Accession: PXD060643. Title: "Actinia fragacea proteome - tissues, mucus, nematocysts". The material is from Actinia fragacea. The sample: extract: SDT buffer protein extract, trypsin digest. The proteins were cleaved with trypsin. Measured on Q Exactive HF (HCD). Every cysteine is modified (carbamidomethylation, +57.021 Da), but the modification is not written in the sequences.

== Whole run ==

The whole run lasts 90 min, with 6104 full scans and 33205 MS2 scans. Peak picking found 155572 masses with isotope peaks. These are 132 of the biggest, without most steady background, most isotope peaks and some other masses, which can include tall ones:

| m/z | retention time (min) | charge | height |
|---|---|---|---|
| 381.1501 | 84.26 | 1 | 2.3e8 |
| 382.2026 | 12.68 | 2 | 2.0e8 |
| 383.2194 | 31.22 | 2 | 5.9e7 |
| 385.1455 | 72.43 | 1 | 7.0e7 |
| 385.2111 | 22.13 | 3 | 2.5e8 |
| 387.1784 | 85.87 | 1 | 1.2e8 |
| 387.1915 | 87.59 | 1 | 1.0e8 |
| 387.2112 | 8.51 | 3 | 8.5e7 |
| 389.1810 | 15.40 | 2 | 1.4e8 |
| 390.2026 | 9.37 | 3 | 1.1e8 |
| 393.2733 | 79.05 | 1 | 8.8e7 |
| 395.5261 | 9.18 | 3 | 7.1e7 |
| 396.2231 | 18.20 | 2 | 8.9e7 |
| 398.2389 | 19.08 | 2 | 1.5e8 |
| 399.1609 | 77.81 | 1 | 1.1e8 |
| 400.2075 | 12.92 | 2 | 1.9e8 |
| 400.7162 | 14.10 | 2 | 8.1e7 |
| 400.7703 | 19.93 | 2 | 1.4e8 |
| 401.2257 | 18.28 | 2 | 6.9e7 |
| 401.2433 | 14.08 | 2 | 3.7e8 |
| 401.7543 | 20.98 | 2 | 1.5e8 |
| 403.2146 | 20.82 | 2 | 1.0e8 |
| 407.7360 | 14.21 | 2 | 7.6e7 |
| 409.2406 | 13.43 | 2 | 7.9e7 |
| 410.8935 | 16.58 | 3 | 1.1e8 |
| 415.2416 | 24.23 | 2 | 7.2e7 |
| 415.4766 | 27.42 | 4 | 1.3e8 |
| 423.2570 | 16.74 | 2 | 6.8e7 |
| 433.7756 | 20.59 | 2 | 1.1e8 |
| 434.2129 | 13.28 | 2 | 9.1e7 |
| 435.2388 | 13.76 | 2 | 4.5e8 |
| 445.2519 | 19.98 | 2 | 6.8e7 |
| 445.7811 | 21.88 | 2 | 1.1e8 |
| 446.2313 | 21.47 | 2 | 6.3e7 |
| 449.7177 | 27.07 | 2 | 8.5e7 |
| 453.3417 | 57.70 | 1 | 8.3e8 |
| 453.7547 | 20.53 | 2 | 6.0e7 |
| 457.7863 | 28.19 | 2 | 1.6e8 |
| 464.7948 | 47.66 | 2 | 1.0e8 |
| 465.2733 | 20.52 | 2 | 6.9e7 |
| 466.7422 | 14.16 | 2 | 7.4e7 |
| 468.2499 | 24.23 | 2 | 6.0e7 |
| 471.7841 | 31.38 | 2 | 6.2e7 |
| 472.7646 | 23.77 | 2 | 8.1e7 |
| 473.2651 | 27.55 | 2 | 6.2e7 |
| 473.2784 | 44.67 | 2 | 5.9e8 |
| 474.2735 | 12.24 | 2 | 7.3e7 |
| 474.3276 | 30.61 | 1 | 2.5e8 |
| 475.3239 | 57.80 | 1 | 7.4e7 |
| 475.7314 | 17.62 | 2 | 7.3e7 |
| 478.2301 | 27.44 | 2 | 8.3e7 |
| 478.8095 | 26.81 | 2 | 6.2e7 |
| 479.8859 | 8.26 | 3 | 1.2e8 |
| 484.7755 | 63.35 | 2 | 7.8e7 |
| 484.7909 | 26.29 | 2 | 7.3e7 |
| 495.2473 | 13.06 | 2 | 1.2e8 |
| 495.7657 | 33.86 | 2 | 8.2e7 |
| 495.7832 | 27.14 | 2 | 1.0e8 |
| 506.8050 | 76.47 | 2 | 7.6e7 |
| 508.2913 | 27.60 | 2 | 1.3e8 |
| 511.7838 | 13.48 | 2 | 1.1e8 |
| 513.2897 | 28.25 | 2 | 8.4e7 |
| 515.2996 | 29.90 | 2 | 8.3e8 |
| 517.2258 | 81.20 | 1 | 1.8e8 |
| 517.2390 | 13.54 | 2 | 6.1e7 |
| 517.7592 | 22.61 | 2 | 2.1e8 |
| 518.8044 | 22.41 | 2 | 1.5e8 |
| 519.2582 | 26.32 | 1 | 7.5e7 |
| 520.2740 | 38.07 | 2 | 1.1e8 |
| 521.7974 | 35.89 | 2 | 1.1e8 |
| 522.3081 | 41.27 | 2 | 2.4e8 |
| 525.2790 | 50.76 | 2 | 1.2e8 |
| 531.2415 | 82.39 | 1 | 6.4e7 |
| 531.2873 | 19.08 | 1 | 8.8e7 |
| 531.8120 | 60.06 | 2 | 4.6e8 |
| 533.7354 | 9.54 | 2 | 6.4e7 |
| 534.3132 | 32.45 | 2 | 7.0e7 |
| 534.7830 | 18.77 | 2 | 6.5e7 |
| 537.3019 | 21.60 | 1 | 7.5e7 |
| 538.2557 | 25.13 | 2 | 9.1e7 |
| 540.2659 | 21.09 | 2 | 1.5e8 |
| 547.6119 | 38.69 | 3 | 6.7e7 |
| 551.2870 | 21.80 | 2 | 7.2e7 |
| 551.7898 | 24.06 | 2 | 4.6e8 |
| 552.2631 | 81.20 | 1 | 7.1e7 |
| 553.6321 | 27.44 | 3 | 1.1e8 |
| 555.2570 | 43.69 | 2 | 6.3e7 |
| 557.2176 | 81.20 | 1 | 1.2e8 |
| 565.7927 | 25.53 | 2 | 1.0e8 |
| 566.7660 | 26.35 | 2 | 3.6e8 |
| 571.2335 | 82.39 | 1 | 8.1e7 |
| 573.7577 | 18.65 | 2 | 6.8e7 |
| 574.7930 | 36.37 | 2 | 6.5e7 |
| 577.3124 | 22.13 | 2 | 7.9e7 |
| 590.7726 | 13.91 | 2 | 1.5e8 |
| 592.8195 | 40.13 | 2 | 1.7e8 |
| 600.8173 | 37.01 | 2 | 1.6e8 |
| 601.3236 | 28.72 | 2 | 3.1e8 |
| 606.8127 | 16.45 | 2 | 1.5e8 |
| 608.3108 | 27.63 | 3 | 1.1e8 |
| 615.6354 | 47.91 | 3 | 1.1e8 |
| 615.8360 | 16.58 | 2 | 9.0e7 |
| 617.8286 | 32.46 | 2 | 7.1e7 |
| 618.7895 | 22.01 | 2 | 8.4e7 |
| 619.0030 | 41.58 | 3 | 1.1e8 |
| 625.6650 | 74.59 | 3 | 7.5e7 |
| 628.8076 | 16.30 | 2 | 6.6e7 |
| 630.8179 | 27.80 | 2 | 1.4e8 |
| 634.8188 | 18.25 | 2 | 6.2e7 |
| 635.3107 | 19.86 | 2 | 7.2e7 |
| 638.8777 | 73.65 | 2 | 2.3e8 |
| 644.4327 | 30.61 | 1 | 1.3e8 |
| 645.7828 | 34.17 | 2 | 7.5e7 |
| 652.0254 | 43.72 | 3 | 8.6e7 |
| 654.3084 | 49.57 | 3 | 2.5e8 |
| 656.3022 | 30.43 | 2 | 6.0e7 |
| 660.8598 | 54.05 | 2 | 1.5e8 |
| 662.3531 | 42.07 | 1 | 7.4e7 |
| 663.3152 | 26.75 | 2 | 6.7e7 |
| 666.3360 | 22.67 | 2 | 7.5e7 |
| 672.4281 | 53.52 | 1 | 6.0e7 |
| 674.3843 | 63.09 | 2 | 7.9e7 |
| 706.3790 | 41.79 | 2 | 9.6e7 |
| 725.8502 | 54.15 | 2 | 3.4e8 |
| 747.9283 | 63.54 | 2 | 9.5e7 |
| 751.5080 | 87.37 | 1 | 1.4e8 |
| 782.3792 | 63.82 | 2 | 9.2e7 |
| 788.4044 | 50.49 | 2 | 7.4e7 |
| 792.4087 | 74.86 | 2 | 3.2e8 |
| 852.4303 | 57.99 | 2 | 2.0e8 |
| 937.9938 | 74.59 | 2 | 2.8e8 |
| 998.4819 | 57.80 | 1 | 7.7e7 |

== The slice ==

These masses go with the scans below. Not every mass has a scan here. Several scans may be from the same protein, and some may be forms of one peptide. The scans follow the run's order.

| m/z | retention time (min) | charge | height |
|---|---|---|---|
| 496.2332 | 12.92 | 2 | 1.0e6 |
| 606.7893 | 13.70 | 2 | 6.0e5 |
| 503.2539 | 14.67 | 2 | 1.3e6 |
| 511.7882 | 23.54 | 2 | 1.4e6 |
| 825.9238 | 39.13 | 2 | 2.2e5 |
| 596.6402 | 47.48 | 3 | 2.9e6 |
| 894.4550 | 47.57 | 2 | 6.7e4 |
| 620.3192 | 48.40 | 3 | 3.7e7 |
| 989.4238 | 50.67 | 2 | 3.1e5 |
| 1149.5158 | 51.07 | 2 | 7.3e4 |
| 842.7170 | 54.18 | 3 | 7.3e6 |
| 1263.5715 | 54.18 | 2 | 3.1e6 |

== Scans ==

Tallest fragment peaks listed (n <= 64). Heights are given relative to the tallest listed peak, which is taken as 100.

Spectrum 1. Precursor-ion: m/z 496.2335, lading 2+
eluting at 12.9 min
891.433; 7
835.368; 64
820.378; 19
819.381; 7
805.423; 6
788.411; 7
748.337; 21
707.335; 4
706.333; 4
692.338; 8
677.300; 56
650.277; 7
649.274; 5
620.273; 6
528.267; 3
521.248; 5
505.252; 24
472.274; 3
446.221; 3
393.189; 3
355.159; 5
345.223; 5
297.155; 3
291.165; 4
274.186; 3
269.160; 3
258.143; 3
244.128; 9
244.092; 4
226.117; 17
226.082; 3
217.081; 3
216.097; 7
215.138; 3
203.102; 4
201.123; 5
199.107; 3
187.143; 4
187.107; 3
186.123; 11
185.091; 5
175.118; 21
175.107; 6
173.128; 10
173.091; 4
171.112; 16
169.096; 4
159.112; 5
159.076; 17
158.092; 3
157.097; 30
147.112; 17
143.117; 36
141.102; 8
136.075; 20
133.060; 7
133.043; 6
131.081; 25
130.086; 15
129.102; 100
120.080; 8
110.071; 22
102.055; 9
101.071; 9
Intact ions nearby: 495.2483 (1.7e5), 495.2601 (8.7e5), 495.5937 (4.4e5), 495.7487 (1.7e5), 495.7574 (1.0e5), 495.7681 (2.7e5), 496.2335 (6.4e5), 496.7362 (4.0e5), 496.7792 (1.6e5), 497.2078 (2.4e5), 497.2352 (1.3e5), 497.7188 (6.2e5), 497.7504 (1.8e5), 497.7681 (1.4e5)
Fragment matches:
m/z 175.118: y1 +R
m/z 274.186: y2 +V
m/z 345.223: y3 +A
m/z 505.252: y4 +C
m/z 620.273: y5 +D
m/z 677.300: y6 +G
m/z 748.337: y7 +A
m/z 835.368: y8 +S
m/z 157.097: b2 +GV
m/z 244.128: b3 +S
m/z 158.092: y1-NH3
m/z 226.117: b3-H2O
m/z 297.155: b4-H2O
m/z 129.102: a2
m/z 131.081: internal-SA-CO
m/z 143.117: internal-AV-CO
m/z 159.076: internal-SA
m/z 159.112: internal-VS-CO
m/z 169.096: internal-VS-H2O
m/z 171.112: internal-AV
m/z 187.107: internal-VS
m/z 216.097: internal-SAG
m/z 244.092: internal-AGD
m/z 258.143: internal-VSA
m/z 133.043: imm C(cam)
Potential peptides:
1. GVSAGDCAVR: 99%
Source protein: Betaine--homocysteine S-methyltransferase 1-like (LOC116294619, A0A6P8HSE7, Actinia tenebrosa)

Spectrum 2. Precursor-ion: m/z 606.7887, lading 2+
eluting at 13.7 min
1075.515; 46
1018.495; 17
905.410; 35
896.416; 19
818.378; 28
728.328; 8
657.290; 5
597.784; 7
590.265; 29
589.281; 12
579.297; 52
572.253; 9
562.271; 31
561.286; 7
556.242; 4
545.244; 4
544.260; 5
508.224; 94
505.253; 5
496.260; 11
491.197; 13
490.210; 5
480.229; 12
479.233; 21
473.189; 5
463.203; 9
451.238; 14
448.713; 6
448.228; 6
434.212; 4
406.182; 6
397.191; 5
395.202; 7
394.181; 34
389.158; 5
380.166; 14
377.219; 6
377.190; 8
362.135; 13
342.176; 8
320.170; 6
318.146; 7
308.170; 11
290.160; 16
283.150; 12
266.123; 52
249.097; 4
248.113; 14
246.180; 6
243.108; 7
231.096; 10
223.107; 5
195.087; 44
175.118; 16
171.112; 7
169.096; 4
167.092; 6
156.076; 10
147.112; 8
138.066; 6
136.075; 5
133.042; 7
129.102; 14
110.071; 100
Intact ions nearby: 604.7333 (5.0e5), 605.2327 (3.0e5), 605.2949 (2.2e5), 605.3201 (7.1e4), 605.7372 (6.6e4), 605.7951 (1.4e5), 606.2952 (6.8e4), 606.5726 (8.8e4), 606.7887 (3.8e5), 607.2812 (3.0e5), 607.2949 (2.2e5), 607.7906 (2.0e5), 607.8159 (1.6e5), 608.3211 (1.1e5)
Fragment matches:
m/z 175.118: y1 +R
m/z 505.253: y4 +CAV
m/z 818.378: y7 +PSE
m/z 905.410: y8 +S
m/z 1018.495: y9 +I
m/z 1075.515: y10 +G
m/z 195.087: b2 +HG
m/z 308.170: b3 +I
m/z 395.202: b4 +S
m/z 290.160: b3-H2O
m/z 377.190: b4-H2O
m/z 167.092: a2
m/z 597.784: parent-H2O²⁺
m/z 171.112: internal-GI
m/z 110.071: imm H
m/z 133.042: imm C(cam)
Potential peptides:
1. HGISPSECAVR: 99%
Source protein: a variant or close relative of Betaine--homocysteine S-methyltransferase 1-like (LOC116294619, A0A6P8HSE7, Actinia tenebrosa)

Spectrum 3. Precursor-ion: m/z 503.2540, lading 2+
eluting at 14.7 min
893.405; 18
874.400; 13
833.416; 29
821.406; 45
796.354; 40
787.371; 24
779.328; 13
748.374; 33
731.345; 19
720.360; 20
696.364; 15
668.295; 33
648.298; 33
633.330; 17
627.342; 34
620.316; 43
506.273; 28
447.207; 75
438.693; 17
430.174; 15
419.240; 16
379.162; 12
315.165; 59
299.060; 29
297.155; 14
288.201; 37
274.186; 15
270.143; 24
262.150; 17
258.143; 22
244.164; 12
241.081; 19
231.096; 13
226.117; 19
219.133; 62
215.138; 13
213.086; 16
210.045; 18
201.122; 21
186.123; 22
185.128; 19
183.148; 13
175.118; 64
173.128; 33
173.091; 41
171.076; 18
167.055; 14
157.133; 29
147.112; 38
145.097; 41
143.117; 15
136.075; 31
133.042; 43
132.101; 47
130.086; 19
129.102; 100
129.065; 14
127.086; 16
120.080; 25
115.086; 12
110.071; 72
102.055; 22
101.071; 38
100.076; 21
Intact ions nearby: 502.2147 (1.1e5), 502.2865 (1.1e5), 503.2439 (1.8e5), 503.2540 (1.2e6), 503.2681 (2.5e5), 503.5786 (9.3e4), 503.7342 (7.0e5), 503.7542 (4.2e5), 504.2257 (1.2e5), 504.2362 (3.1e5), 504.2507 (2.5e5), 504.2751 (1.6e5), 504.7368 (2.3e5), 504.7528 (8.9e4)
Fragment matches:
m/z 132.101: y1 +L
m/z 219.133: y2 +S
m/z 379.162: y3 +C
m/z 648.298: y6 +PTA
m/z 833.416: y8 +GK
m/z 173.091: b2 +AT
m/z 627.342: b7
m/z 787.371: b8 +C
m/z 874.400: b9 +S
m/z 201.122: y2-H2O
m/z 270.143: b6-NH3²⁺
m/z 145.097: a2
m/z 430.174: internal-PTAC
m/z 133.042: imm C(cam)
Potential peptides:
1. ATGKPTACSL: 98%
Source protein: Betaine--homocysteine S-methyltransferase 1-like (LOC116294619, A0A6P8HSE7, Actinia tenebrosa)

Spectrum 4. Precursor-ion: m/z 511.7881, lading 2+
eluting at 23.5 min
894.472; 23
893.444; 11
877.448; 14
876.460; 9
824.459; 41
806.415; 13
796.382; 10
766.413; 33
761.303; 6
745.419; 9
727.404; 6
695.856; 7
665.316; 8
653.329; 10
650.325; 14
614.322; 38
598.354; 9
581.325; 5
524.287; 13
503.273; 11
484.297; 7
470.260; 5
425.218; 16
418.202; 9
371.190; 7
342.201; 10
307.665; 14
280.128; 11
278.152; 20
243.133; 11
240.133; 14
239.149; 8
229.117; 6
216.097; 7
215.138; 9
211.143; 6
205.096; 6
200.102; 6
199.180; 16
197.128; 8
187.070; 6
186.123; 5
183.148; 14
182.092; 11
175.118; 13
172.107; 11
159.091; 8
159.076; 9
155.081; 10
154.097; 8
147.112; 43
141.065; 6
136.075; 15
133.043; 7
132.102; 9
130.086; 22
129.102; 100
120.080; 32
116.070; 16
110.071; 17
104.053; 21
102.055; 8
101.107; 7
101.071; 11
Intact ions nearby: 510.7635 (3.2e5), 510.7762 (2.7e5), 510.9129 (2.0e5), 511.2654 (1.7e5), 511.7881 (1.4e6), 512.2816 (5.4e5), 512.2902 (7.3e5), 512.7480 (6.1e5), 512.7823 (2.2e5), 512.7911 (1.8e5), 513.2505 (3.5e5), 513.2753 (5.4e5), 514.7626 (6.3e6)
Fragment matches:
m/z 147.112: y1 +K
m/z 278.152: y2 +M
m/z 425.218: y3 +F
m/z 524.287: y4 +V
m/z 653.329: y5 +E
m/z 766.413: y6 +L
m/z 894.472: y7 +Q
m/z 598.354: b5
m/z 745.419: b6 +F
m/z 876.460: b7 +M
m/z 129.102: y1-H2O
m/z 130.086: y1-NH3
m/z 877.448: y7-NH3
m/z 239.149: b2-H2O
m/z 240.133: b2-NH3
m/z 581.325: b5-NH3
m/z 727.404: b6-H2O
m/z 101.107: a1
m/z 503.273: parent-NH3²⁺
m/z 342.201: internal-LEV
m/z 371.190: internal-QLE
m/z 470.260: internal-QLEV
m/z 101.071: imm Q
m/z 102.055: imm E
m/z 104.053: imm M
m/z 120.080: imm F
Potential peptides:
1. KQLEVFMK: 99%
Source protein: Betaine--homocysteine S-methyltransferase 1-like (LOC116294619, A0A6P8HSE7, Actinia tenebrosa)

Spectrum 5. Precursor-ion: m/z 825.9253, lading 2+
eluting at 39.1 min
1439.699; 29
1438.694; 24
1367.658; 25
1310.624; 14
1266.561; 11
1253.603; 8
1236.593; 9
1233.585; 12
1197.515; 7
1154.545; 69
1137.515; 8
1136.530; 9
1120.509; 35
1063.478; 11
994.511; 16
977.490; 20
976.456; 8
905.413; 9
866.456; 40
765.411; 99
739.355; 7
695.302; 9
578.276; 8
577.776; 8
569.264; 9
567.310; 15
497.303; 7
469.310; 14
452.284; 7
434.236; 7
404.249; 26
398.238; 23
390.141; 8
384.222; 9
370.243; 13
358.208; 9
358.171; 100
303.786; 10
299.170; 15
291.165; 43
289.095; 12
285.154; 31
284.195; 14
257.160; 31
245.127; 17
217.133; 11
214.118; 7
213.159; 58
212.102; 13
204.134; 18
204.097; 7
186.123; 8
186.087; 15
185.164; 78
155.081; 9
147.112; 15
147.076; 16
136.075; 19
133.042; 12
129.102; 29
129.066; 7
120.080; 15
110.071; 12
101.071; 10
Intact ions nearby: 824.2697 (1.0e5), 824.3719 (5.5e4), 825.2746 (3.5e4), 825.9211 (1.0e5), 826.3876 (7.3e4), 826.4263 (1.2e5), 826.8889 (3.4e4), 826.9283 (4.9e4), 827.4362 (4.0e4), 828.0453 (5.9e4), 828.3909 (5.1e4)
Fragment matches:
m/z 147.112: y1 +K
m/z 204.134: y2 +G
m/z 291.165: y3 +S
m/z 404.249: y4 +L
m/z 567.310: y5 +Y
m/z 765.411: y7 +PT
m/z 866.456: y8 +T
m/z 994.511: y9 +Q
m/z 1154.545: y10 +C
m/z 577.776: y10²⁺
m/z 1253.603: y11 +V
m/z 1310.624: y12 +G
m/z 1367.658: y13 +G
m/z 1438.694: y14 +A
m/z 213.159: b2 +LV
m/z 284.195: b3 +A
m/z 398.238: b5 +GG
m/z 497.303: b6 +V
m/z 129.102: y1-H2O
m/z 186.123: y2-H2O
m/z 977.490: y9-NH3
m/z 1136.530: y10-H2O
m/z 1137.515: y10-NH3
m/z 569.264: y10-NH3²⁺
m/z 1236.593: y11-NH3
m/z 185.164: a2
m/z 370.243: a5
m/z 469.310: a6
m/z 129.066: internal-AG
m/z 186.087: internal-AGG
m/z 214.118: internal-GGV
m/z 285.154: internal-VAGG
m/z 289.095: internal-CQ
m/z 390.141: internal-CQT
m/z 101.071: imm Q
m/z 133.042: imm C(cam)
m/z 136.075: imm Y
m/z 578.276: y10²⁺ 13C
m/z 1439.699: y14 13C
Potential peptides:
1. LVAGGVCQTPTYLSGK: 99%
Source protein: Betaine--homocysteine S-methyltransferase 1-like (LOC116294619, A0A6P8HSE7, Actinia tenebrosa)

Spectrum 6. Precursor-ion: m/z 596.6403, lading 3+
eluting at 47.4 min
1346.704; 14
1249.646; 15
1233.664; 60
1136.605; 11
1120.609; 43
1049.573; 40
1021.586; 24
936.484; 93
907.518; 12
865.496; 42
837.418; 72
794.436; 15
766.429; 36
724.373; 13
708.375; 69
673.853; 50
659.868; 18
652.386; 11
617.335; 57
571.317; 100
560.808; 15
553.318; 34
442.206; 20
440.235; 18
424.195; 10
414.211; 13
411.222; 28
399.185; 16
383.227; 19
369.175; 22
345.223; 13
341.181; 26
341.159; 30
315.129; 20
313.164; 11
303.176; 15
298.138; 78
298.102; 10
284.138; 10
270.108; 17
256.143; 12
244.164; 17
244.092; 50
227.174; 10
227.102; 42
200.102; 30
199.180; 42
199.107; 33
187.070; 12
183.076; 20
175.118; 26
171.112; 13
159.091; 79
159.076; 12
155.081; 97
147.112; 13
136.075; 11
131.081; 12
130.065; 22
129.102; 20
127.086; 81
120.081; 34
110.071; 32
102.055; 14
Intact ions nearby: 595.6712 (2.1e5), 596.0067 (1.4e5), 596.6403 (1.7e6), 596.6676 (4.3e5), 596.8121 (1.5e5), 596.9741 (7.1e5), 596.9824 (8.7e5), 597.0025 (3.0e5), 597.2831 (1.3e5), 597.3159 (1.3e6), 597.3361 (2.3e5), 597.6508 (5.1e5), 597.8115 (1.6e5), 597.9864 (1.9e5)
Fragment matches:
m/z 175.118: y1 +R
m/z 345.223: y3 +AV
m/z 571.317: y5 +PE
m/z 708.375: y6 +H
m/z 837.418: y7 +E
m/z 936.484: y8 +V
m/z 1049.573: y9 +I
m/z 1120.609: y10 +A
m/z 560.808: y10²⁺
m/z 1249.646: y11 +E
m/z 1346.704: y12 +P
m/z 673.853: y12²⁺
m/z 724.373: y13²⁺ +T
m/z 155.081: b2 +GP
m/z 341.159: b3 +W
m/z 442.206: b4 +T
m/z 424.195: b4-H2O
m/z 127.086: a2
m/z 313.164: a3
m/z 414.211: a4
m/z 171.112: internal-AV
m/z 199.107: internal-TP
m/z 227.102: internal-PE
m/z 256.143: internal-PW-CO
m/z 284.138: internal-PW
m/z 298.138: internal-PEA
m/z 399.185: internal-TPEA
m/z 411.222: internal-PEAI
m/z 102.055: imm E
m/z 110.071: imm H
m/z 159.091: imm W
Potential peptides:
1. GPWTPEAIVEHPEAVR: 99%
Source protein: Betaine--homocysteine S-methyltransferase 1-like (LOC116294619, A0A6P8HSE7, Actinia tenebrosa)

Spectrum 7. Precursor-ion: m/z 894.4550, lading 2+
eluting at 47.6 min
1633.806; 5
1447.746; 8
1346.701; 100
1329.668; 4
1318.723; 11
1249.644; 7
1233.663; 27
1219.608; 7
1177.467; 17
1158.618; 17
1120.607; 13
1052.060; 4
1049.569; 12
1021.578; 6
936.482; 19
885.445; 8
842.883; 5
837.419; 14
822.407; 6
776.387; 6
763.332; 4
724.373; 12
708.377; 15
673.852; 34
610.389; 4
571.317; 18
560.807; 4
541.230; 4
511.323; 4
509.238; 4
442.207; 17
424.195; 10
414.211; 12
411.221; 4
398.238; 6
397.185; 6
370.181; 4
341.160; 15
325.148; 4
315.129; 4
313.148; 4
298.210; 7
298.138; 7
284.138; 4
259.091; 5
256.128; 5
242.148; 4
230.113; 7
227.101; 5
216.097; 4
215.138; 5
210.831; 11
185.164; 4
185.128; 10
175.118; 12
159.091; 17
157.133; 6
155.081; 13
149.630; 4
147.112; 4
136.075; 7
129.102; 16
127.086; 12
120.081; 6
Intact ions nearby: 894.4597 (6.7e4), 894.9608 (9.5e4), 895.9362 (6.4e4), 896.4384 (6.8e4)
Same neutral mass as scan 6, at another charge and at about the same time. Shared peaks include that scan's y8, y9, y10, y10²⁺, y11, y12, y12²⁺ and y13²⁺.
Fragment matches:
m/z 175.118: y1 +R
m/z 571.317: y5
m/z 708.377: y6 +H
m/z 837.419: y7 +E
m/z 936.482: y8 +V
m/z 1049.569: y9 +I
m/z 1120.607: y10 +A
m/z 560.807: y10²⁺
m/z 1249.644: y11 +E
m/z 1346.701: y12 +P
m/z 673.852: y12²⁺
m/z 1447.746: y13 +T
m/z 724.373: y13²⁺
m/z 155.081: b2 +GP
m/z 341.160: b3 +W
m/z 442.207: b4 +T
m/z 1329.668: y12-NH3
m/z 424.195: b4-H2O
m/z 127.086: a2
m/z 414.211: a4
m/z 885.445: parent-H2O²⁺
m/z 157.133: internal-AI-CO
m/z 185.128: internal-AI
m/z 227.101: internal-PE
m/z 284.138: internal-PW
m/z 298.138: internal-PEA
m/z 411.221: internal-PEAI
m/z 159.091: imm W
Potential peptides:
1. GPWTPEAIVEHPEAVR: 99%
Source protein: Betaine--homocysteine S-methyltransferase 1-like (LOC116294619, A0A6P8HSE7, Actinia tenebrosa)

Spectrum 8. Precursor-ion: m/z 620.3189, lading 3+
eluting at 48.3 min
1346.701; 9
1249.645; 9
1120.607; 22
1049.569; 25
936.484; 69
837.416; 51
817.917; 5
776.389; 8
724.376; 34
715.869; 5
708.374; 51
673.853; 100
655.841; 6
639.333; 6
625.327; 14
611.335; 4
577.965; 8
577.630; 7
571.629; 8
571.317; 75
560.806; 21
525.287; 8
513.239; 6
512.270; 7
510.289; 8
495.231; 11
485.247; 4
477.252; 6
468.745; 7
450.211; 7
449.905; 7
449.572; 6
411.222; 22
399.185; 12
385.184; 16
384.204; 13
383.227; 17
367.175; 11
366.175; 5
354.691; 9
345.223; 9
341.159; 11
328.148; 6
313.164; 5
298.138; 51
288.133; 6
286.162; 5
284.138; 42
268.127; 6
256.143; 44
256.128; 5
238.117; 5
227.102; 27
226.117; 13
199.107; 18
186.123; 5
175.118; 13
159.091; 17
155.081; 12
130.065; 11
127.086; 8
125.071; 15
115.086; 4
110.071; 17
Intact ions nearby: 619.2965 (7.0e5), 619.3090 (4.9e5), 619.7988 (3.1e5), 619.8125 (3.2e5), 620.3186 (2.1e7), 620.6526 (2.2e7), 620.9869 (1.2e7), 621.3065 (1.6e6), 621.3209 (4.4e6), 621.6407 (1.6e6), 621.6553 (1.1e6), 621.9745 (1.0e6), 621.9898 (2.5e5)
Compared with scan 6, the neutral mass is about 71.04 Da heavier. Shared peaks include that scan's y8, y9, y10, y10²⁺, y11, y12, y12²⁺ and y13²⁺. Shifted by that mass: that scan's b2 to 226.117 (b3 here), b4 to 513.239 (b5 here).
Fragment matches:
m/z 175.118: y1 +R
m/z 345.223: y3 +AV
m/z 571.317: y5 +PE
m/z 286.162: y5²⁺
m/z 708.374: y6 +H
m/z 354.691: y6²⁺
m/z 837.416: y7 +E
m/z 936.484: y8 +V
m/z 468.745: y8²⁺
m/z 1049.569: y9 +I
m/z 525.287: y9²⁺
m/z 1120.607: y10 +A
m/z 560.806: y10²⁺
m/z 1249.645: y11 +E
m/z 625.327: y11²⁺
m/z 1346.701: y12 +P
m/z 673.853: y12²⁺
m/z 724.376: y13²⁺ +T
m/z 577.630: y15³⁺ +PW
m/z 226.117: b3 +AGP
m/z 513.239: b5 +WT
m/z 715.869: y13-NH3²⁺
m/z 495.231: b5-H2O
m/z 485.247: a5
m/z 127.086: internal-GP-CO
m/z 155.081: internal-GP
m/z 199.107: internal-TP
m/z 227.102: internal-PE
m/z 256.143: internal-PW-CO
m/z 284.138: internal-PW
m/z 288.133: internal-WT
m/z 298.138: internal-PEA
m/z 328.148: internal-TPE
m/z 341.159: internal-GPW
m/z 366.175: internal-VEH
m/z 367.175: internal-PWT-H2O
m/z 385.184: internal-PWT
m/z 399.185: internal-TPEA
m/z 411.222: internal-PEAI
m/z 510.289: internal-PEAIV
m/z 639.333: internal-PEAIVE
m/z 110.071: imm H
m/z 159.091: imm W
m/z 577.965: y15³⁺ 13C
Potential peptides:
1. AGPWTPEAIVEHPEAVR: 99%
Source protein: Betaine--homocysteine S-methyltransferase 1-like (LOC116294619, A0A6P8HSE7, Actinia tenebrosa)

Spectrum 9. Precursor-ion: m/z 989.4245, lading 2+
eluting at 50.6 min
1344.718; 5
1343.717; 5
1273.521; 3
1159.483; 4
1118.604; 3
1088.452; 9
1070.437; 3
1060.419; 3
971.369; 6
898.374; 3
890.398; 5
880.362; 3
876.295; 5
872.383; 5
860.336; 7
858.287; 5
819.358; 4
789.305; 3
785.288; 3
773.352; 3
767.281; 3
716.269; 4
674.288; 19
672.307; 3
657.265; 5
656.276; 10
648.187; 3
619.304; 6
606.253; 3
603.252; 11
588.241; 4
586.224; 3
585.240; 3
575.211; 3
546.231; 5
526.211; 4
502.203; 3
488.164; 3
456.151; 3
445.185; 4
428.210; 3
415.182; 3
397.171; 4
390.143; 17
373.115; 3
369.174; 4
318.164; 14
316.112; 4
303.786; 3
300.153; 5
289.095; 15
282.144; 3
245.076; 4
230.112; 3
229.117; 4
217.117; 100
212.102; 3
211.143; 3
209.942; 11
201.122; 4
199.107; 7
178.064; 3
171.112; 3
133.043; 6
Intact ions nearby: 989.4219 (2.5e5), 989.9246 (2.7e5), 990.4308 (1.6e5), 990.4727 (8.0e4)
Fragment matches:
m/z 217.117: y2 +PT
m/z 318.164: y3 +T
m/z 606.253: y5 +CQ
m/z 819.358: y8 +GGV
m/z 890.398: y9 +A
m/z 229.117: b2 +EV
m/z 300.153: b3 +A
m/z 415.182: b4 +D
m/z 716.269: b7 +EGD
m/z 876.295: b8 +C
m/z 1088.452: b10 +LV
m/z 1159.483: b11 +A
m/z 1273.521: b13 +GG
m/z 199.107: y2-H2O
m/z 428.210: y4-H2O
m/z 588.241: y5-H2O
m/z 872.383: y9-H2O
m/z 282.144: b3-H2O
m/z 397.171: b4-H2O
m/z 526.211: b5-H2O
m/z 858.287: b8-H2O
m/z 971.369: b9-H2O
m/z 1070.437: b10-H2O
m/z 201.122: a2
m/z 171.112: internal-VA
m/z 212.102: internal-QT-H2O
m/z 230.112: internal-QT
m/z 245.076: internal-DE
m/z 289.095: internal-CQ
m/z 316.112: internal-ADE
m/z 390.143: internal-CQT
m/z 445.185: internal-GVCQ
m/z 133.043: imm C(cam)
Potential peptides:
1. EVADEGDCLVAGGVCQTPT: 99%
Source protein: Betaine--homocysteine S-methyltransferase 1-like (LOC116294619, A0A6P8HSE7, Actinia tenebrosa)

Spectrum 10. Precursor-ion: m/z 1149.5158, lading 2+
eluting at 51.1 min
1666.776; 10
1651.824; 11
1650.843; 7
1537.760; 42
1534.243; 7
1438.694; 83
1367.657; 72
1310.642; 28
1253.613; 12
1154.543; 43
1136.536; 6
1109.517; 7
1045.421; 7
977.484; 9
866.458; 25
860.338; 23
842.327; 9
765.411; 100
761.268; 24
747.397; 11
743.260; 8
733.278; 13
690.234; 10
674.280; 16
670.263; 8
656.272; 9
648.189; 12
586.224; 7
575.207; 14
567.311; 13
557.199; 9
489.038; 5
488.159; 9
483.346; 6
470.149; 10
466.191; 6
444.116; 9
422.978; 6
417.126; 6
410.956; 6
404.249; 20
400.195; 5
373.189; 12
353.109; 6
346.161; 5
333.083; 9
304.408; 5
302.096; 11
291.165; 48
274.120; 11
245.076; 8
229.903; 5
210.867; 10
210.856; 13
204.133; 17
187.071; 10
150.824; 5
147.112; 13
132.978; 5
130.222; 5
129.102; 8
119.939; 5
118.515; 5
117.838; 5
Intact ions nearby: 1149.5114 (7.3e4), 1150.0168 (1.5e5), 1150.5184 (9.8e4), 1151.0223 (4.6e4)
Against scan 5, the neutral mass is about 647.18 Da heavier. The peaks in common include that scan's y5, y7, y8, y10, y11, y12, y13 and y14. Moved by the same mass: that scan's b2 to 860.338 (b8 here), b5 to 1045.421 (b11 here).
Fragment matches:
m/z 147.112: y1 +K
m/z 204.133: y2 +G
m/z 291.165: y3 +S
m/z 404.249: y4 +L
m/z 567.311: y5 +Y
m/z 765.411: y7 +PT
m/z 866.458: y8 +T
m/z 1154.543: y10 +CQ
m/z 1253.613: y11 +V
m/z 1310.642: y12 +G
m/z 1367.657: y13 +G
m/z 1438.694: y14 +A
m/z 1537.760: y15 +V
m/z 1650.843: y16 +L
m/z 187.071: b2 +AD
m/z 488.159: b5 +EGD
m/z 648.189: b6 +C
m/z 761.268: b7 +L
m/z 860.338: b8 +V
m/z 1045.421: b11 +AGG
m/z 129.102: y1-H2O
m/z 747.397: y7-H2O
m/z 977.484: y9-NH3
m/z 1136.536: y10-H2O
m/z 470.149: b5-H2O
m/z 743.260: b7-H2O
m/z 842.327: b8-H2O
m/z 733.278: a7
m/z 245.076: internal-DE
m/z 274.120: internal-CL
m/z 302.096: internal-DEG
m/z 333.083: internal-GDC
m/z 373.189: internal-CLV
m/z 417.126: internal-DEGD
Potential peptides:
1. ADEGDCLVAGGVCQTPTYLSGK: 99%
Source protein: Betaine--homocysteine S-methyltransferase 1-like (LOC116294619, A0A6P8HSE7, Actinia tenebrosa)

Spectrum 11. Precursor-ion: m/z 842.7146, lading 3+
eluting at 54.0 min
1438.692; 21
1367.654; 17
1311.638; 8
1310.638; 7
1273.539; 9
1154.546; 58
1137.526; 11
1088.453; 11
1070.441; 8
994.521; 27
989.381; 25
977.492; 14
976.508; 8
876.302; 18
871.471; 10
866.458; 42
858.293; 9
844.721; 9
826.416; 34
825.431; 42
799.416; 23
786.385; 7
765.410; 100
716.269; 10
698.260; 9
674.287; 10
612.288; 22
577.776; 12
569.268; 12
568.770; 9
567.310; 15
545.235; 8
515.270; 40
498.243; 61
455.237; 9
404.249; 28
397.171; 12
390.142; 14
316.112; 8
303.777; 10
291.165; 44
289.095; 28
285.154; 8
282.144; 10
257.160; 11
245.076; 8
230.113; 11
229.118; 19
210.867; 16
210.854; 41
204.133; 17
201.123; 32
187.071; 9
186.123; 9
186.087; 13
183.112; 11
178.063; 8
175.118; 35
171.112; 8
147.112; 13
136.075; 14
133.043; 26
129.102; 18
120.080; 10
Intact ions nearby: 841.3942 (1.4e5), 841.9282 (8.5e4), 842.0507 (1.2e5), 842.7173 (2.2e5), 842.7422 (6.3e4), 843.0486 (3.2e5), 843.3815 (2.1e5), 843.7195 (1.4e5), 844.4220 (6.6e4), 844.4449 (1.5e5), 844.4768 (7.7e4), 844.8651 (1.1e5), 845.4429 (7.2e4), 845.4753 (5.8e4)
Relative to scan 10, the neutral mass is about 228.10 Da heavier. Recurring here: that scan's y4, y5, y7, y8, y10, y12, y13 and y14. Shifted by that mass: scan 10's b5 to 716.269 (b7 here), b6 to 876.302 (b8 here), b7 to 989.381 (b9 here), b8 to 1088.453 (b10 here), b11 to 1273.539 (b13 here).
Fragment matches:
m/z 147.112: y1 +K
m/z 204.133: y2 +G
m/z 291.165: y3 +S
m/z 404.249: y4 +L
m/z 567.310: y5 +Y
m/z 765.410: y7 +PT
m/z 866.458: y8 +T
m/z 994.521: y9 +Q
m/z 1154.546: y10 +C
m/z 577.776: y10²⁺
m/z 1310.638: y12 +GV
m/z 1367.654: y13 +G
m/z 1438.692: y14 +A
m/z 229.118: b2 +EV
m/z 716.269: b7
m/z 876.302: b8 +C
m/z 989.381: b9 +L
m/z 1088.453: b10 +V
m/z 1273.539: b13 +AGG
m/z 129.102: y1-H2O
m/z 186.123: y2-H2O
m/z 976.508: y9-H2O
m/z 977.492: y9-NH3
m/z 1137.526: y10-NH3
m/z 568.770: y10-H2O²⁺
m/z 569.268: y10-NH3²⁺
m/z 282.144: b3-H2O
m/z 397.171: b4-H2O
m/z 698.260: b7-H2O
m/z 858.293: b8-H2O
m/z 1070.441: b10-H2O
m/z 201.123: a2
m/z 171.112: internal-VA
m/z 186.087: internal-AGG
m/z 187.071: internal-AD
m/z 230.113: internal-QT
m/z 245.076: internal-DE
m/z 285.154: internal-VAGG
m/z 289.095: internal-CQ
m/z 316.112: internal-ADE
m/z 390.142: internal-CQT
m/z 133.043: imm C(cam)
m/z 136.075: imm Y
m/z 1311.638: y12 13C
Potential peptides:
1. EVADEGDCLVAGGVCQTPTYLSGK: 90%
Source protein: Betaine--homocysteine S-methyltransferase 1-like (LOC116294619, A0A6P8HSE7, Actinia tenebrosa)

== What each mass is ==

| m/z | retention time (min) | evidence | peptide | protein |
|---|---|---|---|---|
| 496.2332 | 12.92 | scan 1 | GVSAGDCAVR | Betaine--homocysteine S-methyltransferase 1-like (A0A6P8HSE7) |
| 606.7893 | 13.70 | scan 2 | HGISPSECAVR | a variant or close relative of Betaine--homocysteine S-methyltransferase 1-like (A0A6P8HSE7) |
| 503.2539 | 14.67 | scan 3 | ATGKPTACSL | Betaine--homocysteine S-methyltransferase 1-like (A0A6P8HSE7) |
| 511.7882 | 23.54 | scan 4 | KQLEVFMK | Betaine--homocysteine S-methyltransferase 1-like (A0A6P8HSE7) |
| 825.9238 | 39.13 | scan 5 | LVAGGVCQTPTYLSGK | Betaine--homocysteine S-methyltransferase 1-like (A0A6P8HSE7) |
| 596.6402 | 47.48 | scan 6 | GPWTPEAIVEHPEAVR | Betaine--homocysteine S-methyltransferase 1-like (A0A6P8HSE7) |
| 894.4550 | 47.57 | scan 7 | GPWTPEAIVEHPEAVR | Betaine--homocysteine S-methyltransferase 1-like (A0A6P8HSE7) |
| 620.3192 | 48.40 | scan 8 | AGPWTPEAIVEHPEAVR | Betaine--homocysteine S-methyltransferase 1-like (A0A6P8HSE7) |
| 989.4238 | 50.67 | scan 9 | EVADEGDCLVAGGVCQTPT | Betaine--homocysteine S-methyltransferase 1-like (A0A6P8HSE7) |
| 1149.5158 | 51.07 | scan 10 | ADEGDCLVAGGVCQTPTYLSGK | Betaine--homocysteine S-methyltransferase 1-like (A0A6P8HSE7) |
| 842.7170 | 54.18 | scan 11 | EVADEGDCLVAGGVCQTPTYLSGK | Betaine--homocysteine S-methyltransferase 1-like (A0A6P8HSE7) |
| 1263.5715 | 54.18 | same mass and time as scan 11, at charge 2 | EVADEGDCLVAGGVCQTPTYLSGK | Betaine--homocysteine S-methyltransferase 1-like (A0A6P8HSE7) |

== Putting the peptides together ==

- Scans 1, 2, 3, 4, 5, 6, 7, 8, 9, 10 and 11: 10 peptides of Betaine--homocysteine S-methyltransferase 1-like (LOC116294619, A0A6P8HSE7, Actinia tenebrosa) or of its close relatives.